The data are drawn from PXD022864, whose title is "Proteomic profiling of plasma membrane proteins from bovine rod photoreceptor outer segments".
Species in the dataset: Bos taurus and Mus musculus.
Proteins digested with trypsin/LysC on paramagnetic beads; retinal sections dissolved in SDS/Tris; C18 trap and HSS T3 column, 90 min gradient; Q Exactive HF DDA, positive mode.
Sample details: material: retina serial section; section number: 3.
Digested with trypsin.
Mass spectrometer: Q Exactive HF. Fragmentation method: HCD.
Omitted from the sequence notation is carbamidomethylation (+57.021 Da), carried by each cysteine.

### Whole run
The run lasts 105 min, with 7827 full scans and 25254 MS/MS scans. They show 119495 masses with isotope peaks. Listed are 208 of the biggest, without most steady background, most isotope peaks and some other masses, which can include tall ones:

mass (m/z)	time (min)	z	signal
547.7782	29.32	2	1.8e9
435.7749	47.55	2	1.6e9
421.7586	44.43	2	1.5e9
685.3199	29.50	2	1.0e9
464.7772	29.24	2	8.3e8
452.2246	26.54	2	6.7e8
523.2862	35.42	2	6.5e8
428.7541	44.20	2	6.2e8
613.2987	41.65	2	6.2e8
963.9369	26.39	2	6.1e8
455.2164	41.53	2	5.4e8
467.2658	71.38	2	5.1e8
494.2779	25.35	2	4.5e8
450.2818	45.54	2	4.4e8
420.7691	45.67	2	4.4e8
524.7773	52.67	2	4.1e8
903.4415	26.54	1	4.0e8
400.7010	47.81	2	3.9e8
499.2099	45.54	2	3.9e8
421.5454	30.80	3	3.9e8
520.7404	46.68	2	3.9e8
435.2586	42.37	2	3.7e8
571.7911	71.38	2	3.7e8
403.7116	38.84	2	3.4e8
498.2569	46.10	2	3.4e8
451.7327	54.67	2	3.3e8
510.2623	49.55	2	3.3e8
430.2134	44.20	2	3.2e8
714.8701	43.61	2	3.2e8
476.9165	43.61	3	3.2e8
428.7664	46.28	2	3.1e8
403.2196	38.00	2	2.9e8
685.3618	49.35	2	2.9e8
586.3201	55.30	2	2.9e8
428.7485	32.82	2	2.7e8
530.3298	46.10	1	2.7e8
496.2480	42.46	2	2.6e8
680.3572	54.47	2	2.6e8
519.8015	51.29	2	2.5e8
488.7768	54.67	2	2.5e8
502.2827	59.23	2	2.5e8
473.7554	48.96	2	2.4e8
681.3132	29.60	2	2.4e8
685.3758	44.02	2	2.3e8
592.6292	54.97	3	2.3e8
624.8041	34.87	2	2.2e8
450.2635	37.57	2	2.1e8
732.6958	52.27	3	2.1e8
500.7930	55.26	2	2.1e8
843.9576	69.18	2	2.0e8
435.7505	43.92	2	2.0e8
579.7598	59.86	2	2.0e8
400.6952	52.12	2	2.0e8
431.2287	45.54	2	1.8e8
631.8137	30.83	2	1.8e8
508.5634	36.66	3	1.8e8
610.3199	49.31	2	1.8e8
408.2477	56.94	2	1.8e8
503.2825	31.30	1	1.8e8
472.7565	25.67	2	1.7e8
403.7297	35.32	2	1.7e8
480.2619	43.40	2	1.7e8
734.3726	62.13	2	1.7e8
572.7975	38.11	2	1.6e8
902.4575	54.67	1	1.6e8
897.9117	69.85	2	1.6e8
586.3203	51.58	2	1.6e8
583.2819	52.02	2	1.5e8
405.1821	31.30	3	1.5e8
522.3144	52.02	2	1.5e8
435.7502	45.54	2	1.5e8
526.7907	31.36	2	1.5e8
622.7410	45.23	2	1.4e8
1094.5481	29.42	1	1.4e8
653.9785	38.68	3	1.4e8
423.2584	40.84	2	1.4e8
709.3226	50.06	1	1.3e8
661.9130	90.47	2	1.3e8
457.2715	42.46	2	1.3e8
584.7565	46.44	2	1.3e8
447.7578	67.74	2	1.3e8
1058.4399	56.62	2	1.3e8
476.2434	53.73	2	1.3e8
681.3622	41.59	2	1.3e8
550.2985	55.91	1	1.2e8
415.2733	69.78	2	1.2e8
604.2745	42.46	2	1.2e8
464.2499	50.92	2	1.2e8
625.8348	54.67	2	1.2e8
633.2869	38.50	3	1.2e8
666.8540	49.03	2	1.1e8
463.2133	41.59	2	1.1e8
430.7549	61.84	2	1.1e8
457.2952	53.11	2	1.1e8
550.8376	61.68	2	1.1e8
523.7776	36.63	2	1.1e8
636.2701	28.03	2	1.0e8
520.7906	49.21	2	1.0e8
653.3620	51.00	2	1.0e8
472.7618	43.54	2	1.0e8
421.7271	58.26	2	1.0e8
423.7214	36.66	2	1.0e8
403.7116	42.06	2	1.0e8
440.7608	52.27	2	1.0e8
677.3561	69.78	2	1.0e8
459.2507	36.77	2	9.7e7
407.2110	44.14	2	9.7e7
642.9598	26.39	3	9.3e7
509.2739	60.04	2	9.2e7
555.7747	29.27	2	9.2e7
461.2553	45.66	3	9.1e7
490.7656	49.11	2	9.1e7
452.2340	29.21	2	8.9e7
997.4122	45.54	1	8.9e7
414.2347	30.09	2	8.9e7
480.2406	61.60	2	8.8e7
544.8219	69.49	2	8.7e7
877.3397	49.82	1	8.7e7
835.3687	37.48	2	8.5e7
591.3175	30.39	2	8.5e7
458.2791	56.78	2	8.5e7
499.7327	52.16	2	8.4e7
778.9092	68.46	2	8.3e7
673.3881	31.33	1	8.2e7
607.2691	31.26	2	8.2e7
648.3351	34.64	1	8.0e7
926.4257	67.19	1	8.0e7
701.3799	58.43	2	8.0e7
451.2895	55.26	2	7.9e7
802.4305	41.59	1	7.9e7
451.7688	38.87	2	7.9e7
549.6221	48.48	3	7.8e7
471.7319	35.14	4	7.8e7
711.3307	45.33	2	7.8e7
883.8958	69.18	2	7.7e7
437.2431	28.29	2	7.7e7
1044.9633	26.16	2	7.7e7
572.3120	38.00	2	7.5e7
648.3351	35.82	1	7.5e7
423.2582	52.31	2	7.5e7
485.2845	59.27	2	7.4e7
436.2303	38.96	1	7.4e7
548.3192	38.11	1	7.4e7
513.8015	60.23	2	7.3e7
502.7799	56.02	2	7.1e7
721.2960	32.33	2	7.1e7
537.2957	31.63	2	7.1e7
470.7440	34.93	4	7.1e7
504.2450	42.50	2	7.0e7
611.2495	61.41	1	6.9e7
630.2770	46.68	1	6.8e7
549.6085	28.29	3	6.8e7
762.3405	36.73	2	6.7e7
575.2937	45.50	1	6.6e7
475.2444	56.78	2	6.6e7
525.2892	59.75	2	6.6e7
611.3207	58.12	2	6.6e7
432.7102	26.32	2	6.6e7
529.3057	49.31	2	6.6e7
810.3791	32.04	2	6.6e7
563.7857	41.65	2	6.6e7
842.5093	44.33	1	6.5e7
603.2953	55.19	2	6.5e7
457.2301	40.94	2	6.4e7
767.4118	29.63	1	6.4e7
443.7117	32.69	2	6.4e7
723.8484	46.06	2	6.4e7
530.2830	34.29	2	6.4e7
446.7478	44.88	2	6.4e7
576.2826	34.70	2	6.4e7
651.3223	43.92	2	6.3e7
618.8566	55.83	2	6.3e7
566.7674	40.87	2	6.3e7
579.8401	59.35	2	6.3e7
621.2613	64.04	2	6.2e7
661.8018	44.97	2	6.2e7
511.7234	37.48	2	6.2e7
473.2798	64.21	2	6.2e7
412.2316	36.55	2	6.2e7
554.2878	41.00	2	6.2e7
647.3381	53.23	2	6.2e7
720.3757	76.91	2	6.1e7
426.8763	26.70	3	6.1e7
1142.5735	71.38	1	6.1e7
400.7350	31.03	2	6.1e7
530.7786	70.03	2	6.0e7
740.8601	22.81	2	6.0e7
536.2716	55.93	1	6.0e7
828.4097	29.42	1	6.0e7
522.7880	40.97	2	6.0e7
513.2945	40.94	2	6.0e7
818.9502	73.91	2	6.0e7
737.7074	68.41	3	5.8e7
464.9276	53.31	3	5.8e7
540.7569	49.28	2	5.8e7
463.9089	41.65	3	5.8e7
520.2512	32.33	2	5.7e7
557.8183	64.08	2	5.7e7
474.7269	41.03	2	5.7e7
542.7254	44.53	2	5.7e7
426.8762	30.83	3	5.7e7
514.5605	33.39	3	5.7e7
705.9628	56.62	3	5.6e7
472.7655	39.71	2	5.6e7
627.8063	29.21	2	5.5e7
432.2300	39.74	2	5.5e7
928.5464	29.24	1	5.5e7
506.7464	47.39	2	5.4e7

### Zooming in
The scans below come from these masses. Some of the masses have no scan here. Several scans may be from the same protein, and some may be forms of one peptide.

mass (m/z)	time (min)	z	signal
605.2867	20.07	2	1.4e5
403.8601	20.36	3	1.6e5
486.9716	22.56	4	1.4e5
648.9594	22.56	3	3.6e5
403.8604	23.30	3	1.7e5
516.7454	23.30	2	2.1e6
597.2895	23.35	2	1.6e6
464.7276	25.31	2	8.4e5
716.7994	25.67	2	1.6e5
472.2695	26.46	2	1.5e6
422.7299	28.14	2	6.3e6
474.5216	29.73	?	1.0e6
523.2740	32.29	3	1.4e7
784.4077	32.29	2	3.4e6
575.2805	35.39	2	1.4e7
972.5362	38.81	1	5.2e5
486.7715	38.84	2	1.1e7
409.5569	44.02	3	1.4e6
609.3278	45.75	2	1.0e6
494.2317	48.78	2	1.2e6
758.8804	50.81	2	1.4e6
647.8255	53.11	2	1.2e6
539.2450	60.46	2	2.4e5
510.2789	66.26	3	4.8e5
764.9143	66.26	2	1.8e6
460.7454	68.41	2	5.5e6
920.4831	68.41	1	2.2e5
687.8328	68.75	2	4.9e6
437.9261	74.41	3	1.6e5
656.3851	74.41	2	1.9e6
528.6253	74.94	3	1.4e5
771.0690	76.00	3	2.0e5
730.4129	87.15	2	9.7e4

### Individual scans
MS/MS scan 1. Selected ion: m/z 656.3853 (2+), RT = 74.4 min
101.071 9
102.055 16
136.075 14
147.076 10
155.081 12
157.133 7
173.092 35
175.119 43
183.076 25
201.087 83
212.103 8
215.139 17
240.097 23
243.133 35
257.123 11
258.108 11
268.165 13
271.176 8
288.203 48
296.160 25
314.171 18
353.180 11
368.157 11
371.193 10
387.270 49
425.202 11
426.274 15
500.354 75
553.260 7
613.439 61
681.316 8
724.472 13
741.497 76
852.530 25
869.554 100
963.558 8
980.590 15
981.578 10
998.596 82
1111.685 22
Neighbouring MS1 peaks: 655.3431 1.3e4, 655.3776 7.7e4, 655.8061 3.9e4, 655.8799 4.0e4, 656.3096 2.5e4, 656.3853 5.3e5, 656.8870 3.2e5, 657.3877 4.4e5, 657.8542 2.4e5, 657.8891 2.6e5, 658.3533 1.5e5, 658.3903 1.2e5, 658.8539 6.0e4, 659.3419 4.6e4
Fragment assignments:
y1 175.119
y2 288.203
y3 387.270
y4 500.354
y5 613.439
y6 741.497
y7 869.554
y8 998.596
y9 1111.685
b2 201.087
b3 314.171
y2-NH3 271.176
y6-NH3 724.472
y7-NH3 852.530
y8-H2O 980.590
y8-NH3 981.578
b2-H2O 183.076
b3-H2O 296.160
b4-H2O 425.202
b5-H2O 553.260
b6-H2O 681.316
a1 102.055
a2 173.092
internal LE-CO 215.139
internal EQ-H2O 240.097
internal LE 243.133
internal QQ 257.123
internal EQ 258.108
internal LEQ-H2O 353.180
internal LEQ 371.193
Q immonium 101.071
Rank 1: EALEQQILVLR
Est. probability: 99%
Other possibilities: none

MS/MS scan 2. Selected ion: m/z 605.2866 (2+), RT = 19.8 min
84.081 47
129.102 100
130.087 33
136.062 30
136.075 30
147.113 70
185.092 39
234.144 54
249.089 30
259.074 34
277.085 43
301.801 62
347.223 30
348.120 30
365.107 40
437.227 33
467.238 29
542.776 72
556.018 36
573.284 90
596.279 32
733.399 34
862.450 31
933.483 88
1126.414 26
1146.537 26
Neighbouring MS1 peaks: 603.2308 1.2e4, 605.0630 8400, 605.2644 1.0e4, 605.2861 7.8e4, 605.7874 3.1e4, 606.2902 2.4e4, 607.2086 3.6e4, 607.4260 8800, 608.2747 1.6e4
Fragment assignments:
y1 147.113
y2 234.144
y3 347.223
y6 733.399
y7 862.450
y8 933.483
b2 277.085
b3 348.120
y1-H2O 129.102
y1-NH3 130.087
b2-H2O 259.074
a2 249.089
prec-CH4SO++ 573.284
prec-H2O++ 596.279
K-NH3 immonium 84.081
Rank 1: M[+15.9949]EAEKEELSK
Est. probability: 99%
Other possibilities: none

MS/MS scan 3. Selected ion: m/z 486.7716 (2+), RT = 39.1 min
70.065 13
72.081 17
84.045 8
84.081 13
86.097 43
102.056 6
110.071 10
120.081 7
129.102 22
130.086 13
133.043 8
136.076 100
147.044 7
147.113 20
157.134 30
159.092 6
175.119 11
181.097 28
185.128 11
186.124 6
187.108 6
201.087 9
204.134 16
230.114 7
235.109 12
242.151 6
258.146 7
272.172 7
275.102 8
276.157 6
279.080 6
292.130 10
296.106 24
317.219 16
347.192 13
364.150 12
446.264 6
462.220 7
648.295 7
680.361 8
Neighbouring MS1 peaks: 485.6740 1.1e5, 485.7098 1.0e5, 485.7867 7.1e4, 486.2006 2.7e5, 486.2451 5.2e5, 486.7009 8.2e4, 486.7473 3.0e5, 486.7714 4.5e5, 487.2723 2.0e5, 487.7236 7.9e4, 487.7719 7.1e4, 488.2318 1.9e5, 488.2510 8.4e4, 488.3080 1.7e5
Fragment assignments:
y1 147.113
y2 276.157
y3 347.192
b2 185.128
y1-H2O 129.102
y1-NH3 130.086
y2-H2O 258.146
b7-NH3 680.361
a2 157.134
E-H2O immonium 84.045
K-NH3 immonium 84.081
L/I immonium 86.097
E immonium 102.056
Rank 1: ALAQLEAEK
Est. probability: 99%
Other possibilities: none

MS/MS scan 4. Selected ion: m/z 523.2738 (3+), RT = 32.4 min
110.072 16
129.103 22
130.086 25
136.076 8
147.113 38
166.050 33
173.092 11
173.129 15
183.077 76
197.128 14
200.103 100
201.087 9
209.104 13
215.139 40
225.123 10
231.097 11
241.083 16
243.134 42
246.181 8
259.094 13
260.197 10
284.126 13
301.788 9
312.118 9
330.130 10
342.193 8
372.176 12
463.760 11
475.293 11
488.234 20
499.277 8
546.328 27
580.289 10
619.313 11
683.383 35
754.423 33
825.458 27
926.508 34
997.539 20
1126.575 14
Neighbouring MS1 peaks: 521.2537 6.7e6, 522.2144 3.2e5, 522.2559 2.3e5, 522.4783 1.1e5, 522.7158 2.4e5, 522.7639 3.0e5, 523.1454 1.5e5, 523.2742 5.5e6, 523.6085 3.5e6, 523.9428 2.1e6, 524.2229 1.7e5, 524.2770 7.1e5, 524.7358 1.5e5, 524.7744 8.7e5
Fragment assignments:
y1 147.113
y2 246.181
y4 475.293
y5 546.328
y6 683.383
y6++ 342.193
y7 754.423
y8 825.458
y9 926.508
y9++ 463.760
y10 997.539
y10++ 499.277
y11 1126.575
b2 200.103
y1-H2O 129.103
y1-NH3 130.086
y12-H2O++ 619.313
b2-NH3 183.077
internal AT 173.092
internal EA 201.087
internal AH 209.104
internal LE-CO 215.139
internal LE-H2O 225.123
internal EE-CO 231.097
internal EE-H2O 241.083
internal LE 243.134
internal EE 259.094
internal EEA-H2O 312.118
internal EEA 330.130
internal LEE 372.176
H immonium 110.072
Rank 1: AQLEEATAAHAQTVK
Est. probability: 99%
Other possibilities: none

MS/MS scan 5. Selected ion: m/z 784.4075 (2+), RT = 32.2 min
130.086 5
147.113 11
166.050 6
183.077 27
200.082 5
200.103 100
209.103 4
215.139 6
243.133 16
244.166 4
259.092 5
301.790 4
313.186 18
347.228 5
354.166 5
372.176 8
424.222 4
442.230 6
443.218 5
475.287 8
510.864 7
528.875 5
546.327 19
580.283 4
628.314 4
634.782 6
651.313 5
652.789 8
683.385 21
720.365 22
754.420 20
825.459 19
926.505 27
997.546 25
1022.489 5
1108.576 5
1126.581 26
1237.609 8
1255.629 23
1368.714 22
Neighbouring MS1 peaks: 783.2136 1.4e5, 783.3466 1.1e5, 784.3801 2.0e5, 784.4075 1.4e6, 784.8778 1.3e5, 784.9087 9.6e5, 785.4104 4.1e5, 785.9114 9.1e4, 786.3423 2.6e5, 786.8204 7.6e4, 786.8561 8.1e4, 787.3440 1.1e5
The same neutral mass as scan 4, at another charge and at about the same time. Recurring here: that scan's y4, y5, y6, y7, y8, y9, y10 and y11.
Fragment assignments:
y1 147.113
y3 347.228
y4 475.287
y5 546.327
y6 683.385
y7 754.420
y8 825.459
y9 926.505
y10 997.546
y11 1126.581
y12 1255.629
y12++ 628.314
y13 1368.714
b2 200.103
b3 313.186
b4 442.230
b10 1022.489
y1-NH3 130.086
y11-H2O 1108.576
y12-H2O 1237.609
b2-NH3 183.077
b4-H2O 424.222
internal AH 209.103
internal LE-CO 215.139
internal LE 243.133
internal EE 259.092
internal LEE-H2O 354.166
internal LEE 372.176
Rank 1: AQLEEATAAHAQTVK
Est. probability: 99%
Other possibilities: none

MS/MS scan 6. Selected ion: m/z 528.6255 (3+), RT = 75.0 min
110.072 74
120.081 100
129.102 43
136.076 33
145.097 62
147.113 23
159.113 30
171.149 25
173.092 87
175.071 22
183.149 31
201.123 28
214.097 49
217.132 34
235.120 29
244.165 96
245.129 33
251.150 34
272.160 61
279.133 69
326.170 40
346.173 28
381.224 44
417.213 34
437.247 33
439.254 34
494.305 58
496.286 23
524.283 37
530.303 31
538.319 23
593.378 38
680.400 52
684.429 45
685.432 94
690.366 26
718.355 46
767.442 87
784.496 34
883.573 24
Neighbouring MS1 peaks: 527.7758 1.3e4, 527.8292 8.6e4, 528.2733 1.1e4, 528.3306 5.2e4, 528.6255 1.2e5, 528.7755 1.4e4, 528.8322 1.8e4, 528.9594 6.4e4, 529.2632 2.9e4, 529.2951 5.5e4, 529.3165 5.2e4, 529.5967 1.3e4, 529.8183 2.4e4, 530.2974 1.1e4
Fragment assignments:
y1 147.113
y2 244.165
y3 381.224
y4 494.305
y5 593.378
y6 680.400
y7 767.442
b5 530.303
b7 718.355
y1-H2O 129.102
a2 183.149
a7 690.366
internal PFT 346.173
internal PFTA 417.213
internal SVIH 437.247
H immonium 110.072
F immonium 120.081
Rank 1: LPFTAMGVSSVIHPK
Est. probability: 99%
Other possibilities: none

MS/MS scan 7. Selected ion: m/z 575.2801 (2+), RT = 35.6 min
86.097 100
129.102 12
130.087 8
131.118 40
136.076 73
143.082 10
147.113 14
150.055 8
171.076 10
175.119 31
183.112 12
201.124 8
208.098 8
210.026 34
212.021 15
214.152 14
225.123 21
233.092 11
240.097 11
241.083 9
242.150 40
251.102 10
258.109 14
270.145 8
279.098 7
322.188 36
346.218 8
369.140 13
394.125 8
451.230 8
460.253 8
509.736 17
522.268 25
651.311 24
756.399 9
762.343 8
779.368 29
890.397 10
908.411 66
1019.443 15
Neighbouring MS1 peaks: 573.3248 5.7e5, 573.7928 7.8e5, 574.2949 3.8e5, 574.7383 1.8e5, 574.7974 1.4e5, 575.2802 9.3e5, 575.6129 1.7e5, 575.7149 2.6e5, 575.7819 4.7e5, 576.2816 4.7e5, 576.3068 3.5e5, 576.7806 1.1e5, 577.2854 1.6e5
Fragment assignments:
y1 175.119
y2 322.188
y3 451.230
y4 522.268
y5 651.311
y6 779.368
y7 908.411
b2 242.150
y6-NH3 762.343
y7-H2O 890.397
y8-NH3 1019.443
y8-H2O++ 509.736
b2-NH3 225.123
a2 214.152
internal QE-H2O 240.097
internal QE 258.109
L/I immonium 86.097
Rank 1: LQEQEAEFR
Est. probability: 99%
Other possibilities: none

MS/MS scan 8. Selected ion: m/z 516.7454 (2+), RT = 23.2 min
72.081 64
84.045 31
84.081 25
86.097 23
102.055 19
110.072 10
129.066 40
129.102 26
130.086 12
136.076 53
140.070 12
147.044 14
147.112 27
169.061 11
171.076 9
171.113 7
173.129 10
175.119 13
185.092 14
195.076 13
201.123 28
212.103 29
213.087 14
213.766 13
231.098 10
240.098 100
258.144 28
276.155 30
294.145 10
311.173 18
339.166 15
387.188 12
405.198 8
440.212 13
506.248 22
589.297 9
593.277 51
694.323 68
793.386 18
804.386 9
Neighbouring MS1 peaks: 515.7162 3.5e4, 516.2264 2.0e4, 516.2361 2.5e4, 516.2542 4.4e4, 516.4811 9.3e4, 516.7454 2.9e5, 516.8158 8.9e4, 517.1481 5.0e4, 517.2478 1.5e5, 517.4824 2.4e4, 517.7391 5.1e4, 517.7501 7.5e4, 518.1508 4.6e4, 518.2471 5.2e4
Fragment assignments:
y1 147.112
y2 276.155
y3 405.198
y4 506.248
y5 593.277
y6 694.323
y7 793.386
b2 240.098
b3 339.166
b4 440.212
y1-H2O 129.102
y1-NH3 130.086
y2-H2O 258.144
y3-H2O 387.188
a1 84.045
a2 212.103
a3 311.173
internal VT-CO 173.129
internal VT 201.123
internal TE-H2O 213.087
internal TE 231.098
V immonium 72.081
K-NH3 immonium 84.081
E immonium 102.055
Rank 1: [-17.0265]-QQVTSTEEK
Est. probability: 99%
Other possibilities: none

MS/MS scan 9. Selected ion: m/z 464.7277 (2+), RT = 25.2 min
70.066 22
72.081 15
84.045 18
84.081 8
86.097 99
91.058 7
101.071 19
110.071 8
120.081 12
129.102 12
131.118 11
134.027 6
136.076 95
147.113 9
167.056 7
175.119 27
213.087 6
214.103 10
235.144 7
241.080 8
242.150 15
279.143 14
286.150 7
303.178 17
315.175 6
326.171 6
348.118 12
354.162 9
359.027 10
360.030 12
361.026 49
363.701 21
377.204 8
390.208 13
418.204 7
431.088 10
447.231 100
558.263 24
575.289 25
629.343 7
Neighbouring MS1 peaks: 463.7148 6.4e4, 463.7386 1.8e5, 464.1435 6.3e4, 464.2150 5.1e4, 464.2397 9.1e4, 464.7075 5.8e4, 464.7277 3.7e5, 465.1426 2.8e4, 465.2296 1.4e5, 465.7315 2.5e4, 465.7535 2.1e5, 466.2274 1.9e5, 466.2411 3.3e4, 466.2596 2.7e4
Fragment assignments:
y1 175.119
y2 303.178
y3 390.208
y4 447.231
y5 575.289
b2 241.080
b3 354.162
y2-NH3 286.150
y5-NH3 558.263
y5-H2O++ 279.143
a1 84.045
a2 213.087
a3 326.171
internal LQ 242.150
L/I immonium 86.097
Q immonium 101.071
Rank 1: [-17.0265]-QELQGSQR
Est. probability: 99%
Other possibilities: none

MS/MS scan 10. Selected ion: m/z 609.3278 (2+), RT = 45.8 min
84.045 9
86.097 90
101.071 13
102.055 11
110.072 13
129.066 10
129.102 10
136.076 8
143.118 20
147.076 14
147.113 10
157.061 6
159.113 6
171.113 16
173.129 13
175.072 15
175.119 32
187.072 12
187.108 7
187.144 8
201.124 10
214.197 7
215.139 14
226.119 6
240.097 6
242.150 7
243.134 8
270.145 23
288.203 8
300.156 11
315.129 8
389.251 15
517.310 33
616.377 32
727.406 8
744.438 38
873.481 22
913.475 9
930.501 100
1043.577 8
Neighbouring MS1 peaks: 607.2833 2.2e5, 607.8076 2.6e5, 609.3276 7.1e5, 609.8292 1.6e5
Fragment assignments:
y1 175.119
y2 288.203
y3 389.251
y4 517.310
y5 616.377
y6 744.438
y7 873.481
y8 930.501
y9 1043.577
b2 175.072
y6-NH3 727.406
y8-NH3 913.475
b2-H2O 157.061
b3-H2O 270.145
a2 147.076
internal LG-CO 143.118
internal LG 171.113
internal SL-CO 173.129
internal GE 187.072
internal TL-CO 187.144
internal SL 201.124
internal TL 215.139
internal LGE 300.156
internal GEQ 315.129
E-H2O immonium 84.045
L/I immonium 86.097
Q immonium 101.071
E immonium 102.055
Rank 1: SSLGEQVQTLR
Est. probability: 99%
Other possibilities: none

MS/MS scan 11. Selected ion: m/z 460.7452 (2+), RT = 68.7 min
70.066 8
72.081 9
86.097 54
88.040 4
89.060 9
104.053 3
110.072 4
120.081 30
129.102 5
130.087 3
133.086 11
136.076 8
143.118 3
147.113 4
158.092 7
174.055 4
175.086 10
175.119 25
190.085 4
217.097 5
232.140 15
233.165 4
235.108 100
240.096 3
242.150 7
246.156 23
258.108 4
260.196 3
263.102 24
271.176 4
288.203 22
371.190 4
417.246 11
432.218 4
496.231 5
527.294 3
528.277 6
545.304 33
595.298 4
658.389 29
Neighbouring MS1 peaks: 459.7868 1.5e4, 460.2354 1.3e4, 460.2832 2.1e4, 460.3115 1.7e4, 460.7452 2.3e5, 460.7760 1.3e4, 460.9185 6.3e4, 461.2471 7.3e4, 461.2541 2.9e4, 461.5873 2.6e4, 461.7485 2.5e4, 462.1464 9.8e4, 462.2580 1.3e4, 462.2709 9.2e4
Fragment assignments:
y1 175.119
y2 288.203
y3 417.246
y4 545.304
y5 658.389
b2 263.102
y1-NH3 158.092
y2-NH3 271.176
y4-H2O 527.294
y4-NH3 528.277
a1 88.040
a2 235.108
internal QE-H2O 240.096
internal LQ 242.150
internal QE 258.108
internal LQE 371.190
L/I immonium 86.097
F immonium 120.081
Rank 1: DFLQELR
Est. probability: 98%
Other possibilities: none

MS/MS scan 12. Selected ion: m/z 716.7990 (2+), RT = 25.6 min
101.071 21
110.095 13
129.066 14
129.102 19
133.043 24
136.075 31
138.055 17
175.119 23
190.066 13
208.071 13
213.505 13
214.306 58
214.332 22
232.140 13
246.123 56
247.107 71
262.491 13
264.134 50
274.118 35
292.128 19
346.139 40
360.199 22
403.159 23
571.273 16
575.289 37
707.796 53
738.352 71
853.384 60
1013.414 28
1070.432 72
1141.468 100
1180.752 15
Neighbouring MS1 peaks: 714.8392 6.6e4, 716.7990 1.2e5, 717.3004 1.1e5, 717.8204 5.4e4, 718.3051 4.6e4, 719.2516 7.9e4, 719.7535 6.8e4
Fragment assignments:
y1 175.119
y2 232.140
y3 360.199
y5 575.289
y6 738.352
y7 853.384
y8 1013.414
y9 1070.432
y10 1141.468
b2 292.128
b2-H2O 274.118
b3-NH3 346.139
b4-NH3 403.159
a1 101.071
a2 264.134
prec-H2O++ 707.796
internal AG 129.066
C(cam) immonium 133.043
Y immonium 136.075
Rank 1: QYAGCDYSQQGR
Est. probability: 99%
Other possibilities: none

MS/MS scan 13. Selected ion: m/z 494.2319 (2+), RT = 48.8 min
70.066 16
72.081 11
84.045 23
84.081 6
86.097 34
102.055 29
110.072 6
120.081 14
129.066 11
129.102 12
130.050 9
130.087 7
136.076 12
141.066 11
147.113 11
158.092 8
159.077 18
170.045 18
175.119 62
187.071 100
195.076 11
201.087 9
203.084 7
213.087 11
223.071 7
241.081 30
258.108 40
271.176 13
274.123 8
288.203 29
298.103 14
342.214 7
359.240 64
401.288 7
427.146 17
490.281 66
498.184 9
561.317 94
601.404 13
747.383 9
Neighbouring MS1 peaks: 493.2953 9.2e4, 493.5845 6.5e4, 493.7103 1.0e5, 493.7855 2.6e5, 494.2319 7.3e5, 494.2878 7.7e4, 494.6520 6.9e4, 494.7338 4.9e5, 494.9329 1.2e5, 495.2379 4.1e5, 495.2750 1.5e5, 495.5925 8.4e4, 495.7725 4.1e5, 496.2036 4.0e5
Fragment assignments:
y1 175.119
y2 288.203
y3 359.240
y4 490.281
y5 561.317
y7 747.383
b2 241.081
b3 298.103
b4 427.146
b5 498.184
y1-NH3 158.092
y2-NH3 271.176
y3-NH3 342.214
b2-H2O 223.071
a1 84.045
a2 213.087
internal EG-CO 159.077
internal EG 187.071
internal EA 201.087
internal AM 203.084
internal GEA 258.108
internal AMA 274.123
L/I immonium 86.097
E immonium 102.055
Rank 1: [-17.0265]-QEGEAMALR
Est. probability: 99%
Other possibilities: none

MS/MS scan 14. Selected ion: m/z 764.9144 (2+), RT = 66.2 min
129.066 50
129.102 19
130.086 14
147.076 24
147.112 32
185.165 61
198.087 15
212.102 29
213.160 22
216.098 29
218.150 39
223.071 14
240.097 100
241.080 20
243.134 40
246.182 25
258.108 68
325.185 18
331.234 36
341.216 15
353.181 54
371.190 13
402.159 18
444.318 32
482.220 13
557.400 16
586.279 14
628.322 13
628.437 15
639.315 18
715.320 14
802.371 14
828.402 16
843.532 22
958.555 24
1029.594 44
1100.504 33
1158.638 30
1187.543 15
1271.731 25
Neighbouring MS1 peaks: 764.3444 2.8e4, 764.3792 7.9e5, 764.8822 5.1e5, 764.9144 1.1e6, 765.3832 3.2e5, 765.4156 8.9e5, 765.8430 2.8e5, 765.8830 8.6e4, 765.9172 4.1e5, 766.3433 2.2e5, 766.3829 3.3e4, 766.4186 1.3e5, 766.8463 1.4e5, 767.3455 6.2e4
Fragment assignments:
y1 147.112
y2 218.150
y3 331.234
y4 444.318
y5 557.400
y6 628.437
y8 843.532
y9 958.555
y10 1029.594
y11 1158.638
y12 1271.731
b2 258.108
b3 371.190
y1-H2O 129.102
y1-NH3 130.086
b2-H2O 240.097
b2-NH3 241.080
b3-H2O 353.181
b4-H2O 482.220
internal SQ-H2O 198.087
internal SQ 216.098
internal LE 243.134
internal ADSQ 402.159
Rank 1: EQLEADSQALLLAK
Est. probability: 99%
Other possibilities: none

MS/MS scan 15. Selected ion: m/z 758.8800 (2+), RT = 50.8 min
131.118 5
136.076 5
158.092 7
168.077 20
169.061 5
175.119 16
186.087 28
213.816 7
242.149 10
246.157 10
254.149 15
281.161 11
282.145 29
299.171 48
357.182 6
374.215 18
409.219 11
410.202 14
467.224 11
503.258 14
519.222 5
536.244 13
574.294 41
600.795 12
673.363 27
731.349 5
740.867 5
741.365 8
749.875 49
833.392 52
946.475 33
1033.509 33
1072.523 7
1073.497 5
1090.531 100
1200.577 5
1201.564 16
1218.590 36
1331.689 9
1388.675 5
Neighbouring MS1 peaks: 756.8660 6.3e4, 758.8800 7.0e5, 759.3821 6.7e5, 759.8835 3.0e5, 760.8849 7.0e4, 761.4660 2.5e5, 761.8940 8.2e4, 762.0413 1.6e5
Fragment assignments:
y1 175.119
y2 246.157
y3 374.215
y4 503.258
y5 574.294
y6 673.363
y7 833.392
y8 946.475
y9 1033.509
y10 1090.531
y11 1218.590
b2 186.087
b3 299.171
y10-H2O 1072.523
y10-NH3 1073.497
y11-H2O 1200.577
y11-NH3 1201.564
y11-H2O++ 600.795
b2-H2O 168.077
b2-NH3 169.061
b3-H2O 281.161
b3-NH3 282.145
b4-H2O 409.219
b4-NH3 410.202
b5-NH3 467.224
a2 158.092
prec-H2O++ 749.875
internal LQ 242.149
Rank 1: QGLQGSLCVAEQAR
Est. probability: 99%
Other possibilities: none

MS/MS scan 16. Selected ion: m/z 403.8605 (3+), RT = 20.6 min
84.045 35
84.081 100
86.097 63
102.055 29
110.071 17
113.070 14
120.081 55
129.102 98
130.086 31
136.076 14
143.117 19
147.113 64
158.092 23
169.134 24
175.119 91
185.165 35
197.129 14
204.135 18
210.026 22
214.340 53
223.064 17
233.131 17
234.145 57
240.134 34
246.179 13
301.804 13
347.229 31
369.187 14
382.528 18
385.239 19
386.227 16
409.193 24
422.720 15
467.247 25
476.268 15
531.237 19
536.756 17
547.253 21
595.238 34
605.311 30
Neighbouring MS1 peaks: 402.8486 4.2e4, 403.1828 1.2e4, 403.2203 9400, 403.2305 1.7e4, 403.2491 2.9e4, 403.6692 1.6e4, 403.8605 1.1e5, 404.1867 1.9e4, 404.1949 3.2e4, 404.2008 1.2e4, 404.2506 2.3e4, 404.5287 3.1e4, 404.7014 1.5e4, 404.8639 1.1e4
Same neutral mass as scan 2, at another charge. The peaks in common include scan 2's y1, y2 and y3.
Fragment assignments:
y1 147.113
y2 234.145
y3 347.229
y4 476.268
y5 605.311
y8++ 467.247
y1-H2O 129.102
y1-NH3 130.086
y7-H2O++ 422.720
prec-CH4SO+++ 382.528
E-H2O immonium 84.045
K-NH3 immonium 84.081
L/I immonium 86.097
E immonium 102.055
Rank 1: M[+15.9949]EAEKEELSK
Est. probability: 99%
Other possibilities: none

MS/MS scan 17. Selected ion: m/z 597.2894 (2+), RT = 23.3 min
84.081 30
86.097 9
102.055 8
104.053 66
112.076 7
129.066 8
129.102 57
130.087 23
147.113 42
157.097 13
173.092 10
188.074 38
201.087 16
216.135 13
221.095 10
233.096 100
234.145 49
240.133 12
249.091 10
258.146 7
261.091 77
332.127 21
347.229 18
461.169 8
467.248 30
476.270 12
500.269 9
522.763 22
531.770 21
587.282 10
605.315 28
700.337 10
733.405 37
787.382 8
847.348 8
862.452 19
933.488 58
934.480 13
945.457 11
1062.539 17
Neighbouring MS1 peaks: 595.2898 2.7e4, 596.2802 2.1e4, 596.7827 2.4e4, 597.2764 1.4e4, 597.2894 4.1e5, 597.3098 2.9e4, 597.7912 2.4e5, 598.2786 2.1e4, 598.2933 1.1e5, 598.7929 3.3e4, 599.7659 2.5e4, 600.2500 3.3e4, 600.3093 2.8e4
Compared with scan 2, this peptide measures about 15.99 Da lighter. Shared peaks include that scan's y1, y2, y3, y6, y7 and y8. Moved by the same mass: scan 2's b2 to 261.091, b3 to 332.127.
Fragment assignments:
y1 147.113
y2 234.145
y3 347.229
y4 476.270
y5 605.315
y6 733.405
y7 862.452
y8 933.488
y8++ 467.248
y9 1062.539
y9++ 531.770
b2 261.091
b3 332.127
b4 461.169
b7 847.348
y1-H2O 129.102
y1-NH3 130.087
y2-H2O 216.135
y9-H2O++ 522.763
a2 233.096
internal EA-CO 173.092
internal EA 201.087
internal EK-H2O 240.133
internal EK 258.146
internal KEEL 500.269
K-NH3 immonium 84.081
L/I immonium 86.097
E immonium 102.055
M immonium 104.053
Rank 1: MEAEKEELSK
Est. probability: 99%
Other possibilities: none

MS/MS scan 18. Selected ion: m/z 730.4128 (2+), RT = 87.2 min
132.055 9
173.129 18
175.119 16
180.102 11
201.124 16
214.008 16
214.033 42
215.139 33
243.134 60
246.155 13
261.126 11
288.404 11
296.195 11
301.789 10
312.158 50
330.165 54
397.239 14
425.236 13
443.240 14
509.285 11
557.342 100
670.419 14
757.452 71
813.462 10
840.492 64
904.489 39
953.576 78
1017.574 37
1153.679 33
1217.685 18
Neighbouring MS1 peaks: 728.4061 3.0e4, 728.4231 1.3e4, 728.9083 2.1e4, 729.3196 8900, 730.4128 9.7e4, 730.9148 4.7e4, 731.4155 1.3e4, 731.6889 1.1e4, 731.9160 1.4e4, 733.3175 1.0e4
Fragment assignments:
y1 175.119
y2 246.155
y5 557.342
y6 670.419
y7 757.452
y8 904.489
y9 1017.574
y9++ 509.285
y11 1217.685
b2 243.134
b3 330.165
y8-CH4SO 840.492
y9-CH4SO 953.576
b3-H2O 312.158
b4-H2O 425.236
a2 215.139
internal SI-CO 173.129
internal SI 201.124
internal LM[+15.9949] 261.126
Rank 1: IESILM[+15.9949]SLPLTAR
Est. probability: 99%
Other possibilities: none

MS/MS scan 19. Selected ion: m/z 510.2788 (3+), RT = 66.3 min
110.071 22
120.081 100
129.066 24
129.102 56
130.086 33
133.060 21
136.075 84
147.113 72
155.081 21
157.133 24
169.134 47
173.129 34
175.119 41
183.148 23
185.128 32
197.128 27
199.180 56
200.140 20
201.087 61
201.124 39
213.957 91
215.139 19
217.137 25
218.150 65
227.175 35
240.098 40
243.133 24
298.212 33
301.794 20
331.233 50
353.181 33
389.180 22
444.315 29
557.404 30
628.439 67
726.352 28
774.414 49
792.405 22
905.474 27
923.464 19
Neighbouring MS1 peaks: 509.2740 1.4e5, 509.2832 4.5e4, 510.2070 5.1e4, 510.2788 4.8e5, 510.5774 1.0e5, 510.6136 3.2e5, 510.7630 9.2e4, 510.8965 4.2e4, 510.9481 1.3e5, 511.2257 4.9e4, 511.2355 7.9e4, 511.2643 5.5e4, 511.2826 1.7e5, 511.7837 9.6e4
The same neutral mass as scan 14, at another charge and at about the same time. Recurring here: that scan's y1, y2, y3, y4, y5 and y6.
Fragment assignments:
y1 147.113
y2 218.150
y3 331.233
y4 444.315
y5 557.404
y6 628.439
y1-H2O 129.102
y1-NH3 130.086
y2-H2O 200.140
y2-NH3 201.124
b2-H2O 240.098
b3-H2O 353.181
internal ALL 298.212
Rank 1: EQLEADSQALLLAK
Est. probability: 90%
Other possibilities: none

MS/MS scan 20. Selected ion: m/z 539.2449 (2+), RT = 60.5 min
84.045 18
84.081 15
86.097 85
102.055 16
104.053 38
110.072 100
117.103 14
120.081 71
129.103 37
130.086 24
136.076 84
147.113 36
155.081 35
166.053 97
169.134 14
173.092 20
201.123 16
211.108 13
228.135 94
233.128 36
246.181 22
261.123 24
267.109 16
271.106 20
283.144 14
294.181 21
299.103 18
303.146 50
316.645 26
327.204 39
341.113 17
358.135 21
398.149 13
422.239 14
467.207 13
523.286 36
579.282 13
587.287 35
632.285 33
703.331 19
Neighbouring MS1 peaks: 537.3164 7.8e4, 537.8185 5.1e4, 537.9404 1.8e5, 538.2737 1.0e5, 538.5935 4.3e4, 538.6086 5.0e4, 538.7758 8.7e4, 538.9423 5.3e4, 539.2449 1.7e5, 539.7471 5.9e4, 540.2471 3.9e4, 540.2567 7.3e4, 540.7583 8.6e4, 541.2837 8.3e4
Fragment assignments:
y2 303.146
y5 632.285
y5++ 316.645
y6 703.331
b3-NH3 358.135
internal PTMH 467.207
M immonium 104.053
H immonium 110.072
F immonium 120.081
Y immonium 136.076
Rank 1: NPYAPTMHF
Est. probability: 50%
Other possibilities: none

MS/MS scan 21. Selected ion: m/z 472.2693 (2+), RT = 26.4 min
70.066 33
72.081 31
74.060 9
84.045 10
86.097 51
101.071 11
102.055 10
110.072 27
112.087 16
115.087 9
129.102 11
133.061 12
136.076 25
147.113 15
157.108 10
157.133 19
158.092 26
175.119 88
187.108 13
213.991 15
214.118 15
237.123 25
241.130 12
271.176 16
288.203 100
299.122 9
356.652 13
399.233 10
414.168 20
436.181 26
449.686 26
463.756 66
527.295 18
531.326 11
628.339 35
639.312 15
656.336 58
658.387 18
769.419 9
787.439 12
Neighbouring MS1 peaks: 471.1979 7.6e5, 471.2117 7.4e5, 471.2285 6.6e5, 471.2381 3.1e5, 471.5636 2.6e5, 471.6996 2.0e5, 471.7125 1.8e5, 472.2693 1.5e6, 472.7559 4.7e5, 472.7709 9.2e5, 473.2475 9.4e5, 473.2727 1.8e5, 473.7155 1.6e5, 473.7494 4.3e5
Fragment assignments:
y1 175.119
y2 288.203
y5 658.387
y6 787.439
b3 399.233
b4 527.295
b5 656.336
b6 769.419
y1-H2O 157.108
y1-NH3 158.092
y2-NH3 271.176
b5-NH3 639.312
a5 628.339
prec-NH3++ 463.756
E-H2O immonium 84.045
L/I immonium 86.097
Q immonium 101.071
E immonium 102.055
R-NH3 immonium 112.087
Rank 1: RELQELR
Est. probability: 99%
Other possibilities: none

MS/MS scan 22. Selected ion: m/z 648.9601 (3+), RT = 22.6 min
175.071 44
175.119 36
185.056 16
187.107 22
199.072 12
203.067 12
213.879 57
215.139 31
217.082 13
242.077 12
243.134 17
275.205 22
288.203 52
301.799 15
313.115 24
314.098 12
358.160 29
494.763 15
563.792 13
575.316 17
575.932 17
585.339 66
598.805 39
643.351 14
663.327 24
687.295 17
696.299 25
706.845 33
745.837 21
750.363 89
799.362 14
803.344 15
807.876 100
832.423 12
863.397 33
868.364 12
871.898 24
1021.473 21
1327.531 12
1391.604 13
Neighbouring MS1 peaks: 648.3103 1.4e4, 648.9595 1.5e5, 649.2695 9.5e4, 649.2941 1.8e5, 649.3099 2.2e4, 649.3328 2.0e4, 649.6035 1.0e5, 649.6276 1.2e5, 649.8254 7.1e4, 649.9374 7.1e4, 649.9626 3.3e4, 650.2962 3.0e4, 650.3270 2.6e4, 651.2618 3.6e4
Fragment assignments:
y1 175.119
y2 288.203
y5 575.316
y7 832.423
y8++ 494.763
y10++ 598.805
y11++ 663.327
y12++ 706.845
y13++ 750.363
y14++ 807.876
y15++ 871.898
b2 203.067
y14-NH3++ 799.362
y15-NH3++ 863.397
b2-H2O 185.056
b3-H2O 313.115
b3-NH3 314.098
a2 175.071
internal SE-H2O 199.072
internal EL-CO 215.139
internal SE 217.082
internal EL 243.134
Rank 1: DSQDSSEAHRQEASELR
Est. probability: 99%
Other possibilities: none

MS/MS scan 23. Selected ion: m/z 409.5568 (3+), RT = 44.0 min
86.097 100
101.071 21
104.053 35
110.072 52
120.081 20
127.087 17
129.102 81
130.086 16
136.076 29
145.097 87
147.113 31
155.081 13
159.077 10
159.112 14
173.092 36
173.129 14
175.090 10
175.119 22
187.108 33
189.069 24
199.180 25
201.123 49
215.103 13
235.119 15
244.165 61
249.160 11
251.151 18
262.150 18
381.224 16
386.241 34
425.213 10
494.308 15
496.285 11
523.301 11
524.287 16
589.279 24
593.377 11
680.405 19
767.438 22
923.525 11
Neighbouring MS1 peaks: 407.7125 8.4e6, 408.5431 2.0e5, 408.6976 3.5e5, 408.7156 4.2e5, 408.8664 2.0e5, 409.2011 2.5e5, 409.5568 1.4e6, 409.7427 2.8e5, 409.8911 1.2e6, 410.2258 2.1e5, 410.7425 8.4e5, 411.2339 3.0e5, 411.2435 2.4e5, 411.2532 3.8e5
Compared with scan 6, the neutral mass is about 357.21 Da lighter. Recurring here: scan 6's y1, y2, y3, y4, y5, y6 and y7. Moved by the same mass: scan 6's b5 to 173.092 (b2 here).
Fragment assignments:
y1 147.113
y2 244.165
y3 381.224
y4 494.308
y5 593.377
y6 680.405
y7 767.438
y9 923.525
b2 173.092
y1-H2O 129.102
y1-NH3 130.086
b2-H2O 155.081
a2 145.097
internal VS-CO 159.112
internal VS 187.108
internal MG 189.069
internal HP 235.119
internal IH 251.151
L/I immonium 86.097
M immonium 104.053
H immonium 110.072
Rank 1: TAMGVSSVIHPK
Est. probability: 99%
Other possibilities: none

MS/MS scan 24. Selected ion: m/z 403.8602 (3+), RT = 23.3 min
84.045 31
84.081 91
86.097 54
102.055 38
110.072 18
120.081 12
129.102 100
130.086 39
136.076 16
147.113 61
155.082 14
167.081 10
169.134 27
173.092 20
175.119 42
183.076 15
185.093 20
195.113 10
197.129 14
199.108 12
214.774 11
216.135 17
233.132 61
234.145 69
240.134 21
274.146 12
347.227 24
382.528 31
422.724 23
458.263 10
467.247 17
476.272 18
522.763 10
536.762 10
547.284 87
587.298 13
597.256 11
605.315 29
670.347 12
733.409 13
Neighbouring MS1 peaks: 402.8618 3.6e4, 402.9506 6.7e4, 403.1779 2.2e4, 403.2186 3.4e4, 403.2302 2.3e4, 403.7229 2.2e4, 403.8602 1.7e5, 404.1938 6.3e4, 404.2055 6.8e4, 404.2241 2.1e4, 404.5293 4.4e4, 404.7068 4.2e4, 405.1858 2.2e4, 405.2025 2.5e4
Same neutral mass as scan 2, in a different charge state, but 4 min later. Shared peaks include scan 2's y1, y2, y3 and y6.
Fragment assignments:
y1 147.113
y2 234.145
y3 347.227
y4 476.272
y5 605.315
y6 733.409
y8++ 467.247
y1-H2O 129.102
y1-NH3 130.086
y2-H2O 216.135
y4-H2O 458.263
y5-H2O 587.298
y7-H2O++ 422.724
y9-H2O++ 522.763
prec-CH4SO+++ 382.528
E-H2O immonium 84.045
K-NH3 immonium 84.081
L/I immonium 86.097
E immonium 102.055
Rank 1: M[+15.9949]EAEKEELSK
Est. probability: 99%
Other possibilities: none

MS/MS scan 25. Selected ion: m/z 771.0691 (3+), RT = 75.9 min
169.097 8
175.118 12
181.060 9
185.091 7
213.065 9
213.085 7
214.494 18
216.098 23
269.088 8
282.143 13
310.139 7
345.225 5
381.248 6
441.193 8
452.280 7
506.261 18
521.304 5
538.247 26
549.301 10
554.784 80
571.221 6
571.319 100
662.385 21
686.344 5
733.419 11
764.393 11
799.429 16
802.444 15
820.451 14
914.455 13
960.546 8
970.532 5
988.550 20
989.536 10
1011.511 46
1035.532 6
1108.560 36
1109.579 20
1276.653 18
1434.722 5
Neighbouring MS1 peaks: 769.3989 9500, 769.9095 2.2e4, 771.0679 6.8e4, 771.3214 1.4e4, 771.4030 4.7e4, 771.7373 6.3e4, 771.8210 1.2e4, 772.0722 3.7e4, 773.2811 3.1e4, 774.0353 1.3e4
Fragment assignments:
y1 175.118
y3 345.225
y5 571.319
y6 686.344
y7 799.429
y8 914.455
y9 1011.511
y9++ 506.261
y10 1108.560
y10++ 554.784
y12 1276.653
y14 1434.722
b2 216.098
b8 764.393
internal PA 169.097
internal PS 185.091
internal PD 213.085
internal PPS 282.143
internal PPD 310.139
internal PGLI 381.248
internal PPDLD 538.247
internal PPSPGL 549.301
Rank 1: SQPPSPGLIASPAPPDLDPEAVR
Est. probability: 99%
Other possibilities: none

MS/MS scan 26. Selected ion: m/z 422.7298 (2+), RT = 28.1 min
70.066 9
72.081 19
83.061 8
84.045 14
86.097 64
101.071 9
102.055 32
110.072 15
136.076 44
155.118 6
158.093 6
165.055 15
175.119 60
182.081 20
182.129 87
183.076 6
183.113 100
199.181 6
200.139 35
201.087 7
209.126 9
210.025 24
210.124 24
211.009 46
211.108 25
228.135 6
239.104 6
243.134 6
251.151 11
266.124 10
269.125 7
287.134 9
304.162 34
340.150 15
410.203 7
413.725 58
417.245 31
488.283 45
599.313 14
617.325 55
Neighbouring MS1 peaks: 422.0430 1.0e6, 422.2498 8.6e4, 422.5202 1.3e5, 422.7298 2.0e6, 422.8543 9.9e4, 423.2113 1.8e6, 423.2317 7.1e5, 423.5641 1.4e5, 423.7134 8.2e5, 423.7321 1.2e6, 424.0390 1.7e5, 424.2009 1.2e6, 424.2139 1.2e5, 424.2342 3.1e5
Fragment assignments:
y1 175.119
y2 304.162
y3 417.245
y4 488.283
y5 617.325
b2 228.135
y1-NH3 158.093
y2-NH3 287.134
y5-H2O 599.313
b2-H2O 210.124
b2-NH3 211.108
b3-NH3 340.150
b4-H2O 410.203
a1 101.071
a2 200.139
prec-H2O++ 413.725
internal EA-H2O 183.076
internal EA 201.087
internal LE 243.134
V immonium 72.081
E-H2O immonium 84.045
L/I immonium 86.097
E immonium 102.055
Rank 1: QVEALER
Est. probability: 98%
Other possibilities: none

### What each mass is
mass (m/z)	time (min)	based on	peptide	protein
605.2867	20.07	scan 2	M[+15.9949]EAEKEELSK	Crocc
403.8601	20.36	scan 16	M[+15.9949]EAEKEELSK	Crocc
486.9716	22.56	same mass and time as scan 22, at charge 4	DSQDSSEAHRQEASELR	Crocc
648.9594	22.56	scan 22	DSQDSSEAHRQEASELR	Crocc
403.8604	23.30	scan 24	M[+15.9949]EAEKEELSK	Crocc
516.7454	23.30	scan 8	[-17.0265]-QQVTSTEEK	Crocc
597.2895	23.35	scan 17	MEAEKEELSK	Crocc
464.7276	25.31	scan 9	[-17.0265]-QELQGSQR	Crocc
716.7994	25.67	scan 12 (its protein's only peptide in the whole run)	QYAGCDYSQQGR	Yipf5 (rests on one peptide)
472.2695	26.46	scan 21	RELQELR	Crocc (or a close relative)
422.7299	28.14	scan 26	QVEALER	Crocc
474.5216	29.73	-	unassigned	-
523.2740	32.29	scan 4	AQLEEATAAHAQTVK	Crocc
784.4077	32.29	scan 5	AQLEEATAAHAQTVK	Crocc
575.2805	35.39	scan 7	LQEQEAEFR	Crocc
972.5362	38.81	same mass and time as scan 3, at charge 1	ALAQLEAEK	Crocc
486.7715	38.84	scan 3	ALAQLEAEK	Crocc
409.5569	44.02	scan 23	TAMGVSSVIHPK	Cpox
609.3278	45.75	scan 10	SSLGEQVQTLR	Crocc
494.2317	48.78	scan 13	[-17.0265]-QEGEAMALR	Crocc
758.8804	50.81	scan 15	QGLQGSLCVAEQAR	Crocc
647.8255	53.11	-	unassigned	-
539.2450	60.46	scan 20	NPYAPTMHF (uncertain)	Cpox, if the peptide is right
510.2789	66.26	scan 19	EQLEADSQALLLAK	Crocc
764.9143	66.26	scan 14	EQLEADSQALLLAK	Crocc
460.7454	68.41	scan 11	DFLQELR	Crocc
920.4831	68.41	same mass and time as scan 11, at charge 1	DFLQELR	Crocc
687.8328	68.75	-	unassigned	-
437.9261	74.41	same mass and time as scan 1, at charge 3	EALEQQILVLR	Crocc
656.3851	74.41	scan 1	EALEQQILVLR	Crocc
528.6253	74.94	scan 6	LPFTAMGVSSVIHPK	Cpox
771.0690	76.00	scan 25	SQPPSPGLIASPAPPDLDPEAVR	Crocc
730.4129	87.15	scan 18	IESILM[+15.9949]SLPLTAR	Cpox

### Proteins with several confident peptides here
- Scans 1, 2, 3, 4, 5, 7, 8, 9, 10, 11, 13, 14, 15, 16, 17, 19, 21, 22, 24, 25 and 26: 16 peptides of Rootletin (Crocc, Q8CJ40). These scans cover residues 803-827, 861-867, 929-942, 954-962, 1032-1041, 1123-1137, 1187-1203, 1281-1287, 1344-1351, 1353-1361, 1479-1501, 1506-1512, 1778-1788, 1816-1824 and 1846-1854 of its 2009 residues. 1 of the peptides could also come from a close relative.
- Scans 6, 18 and 23: 3 peptides of Oxygen-dependent coproporphyrinogen-III oxidase, mitochondrial (Cpox, P36552). These scans cover residues 225-239 and 403-415 of its 443 residues. Scan 20 may belong here too.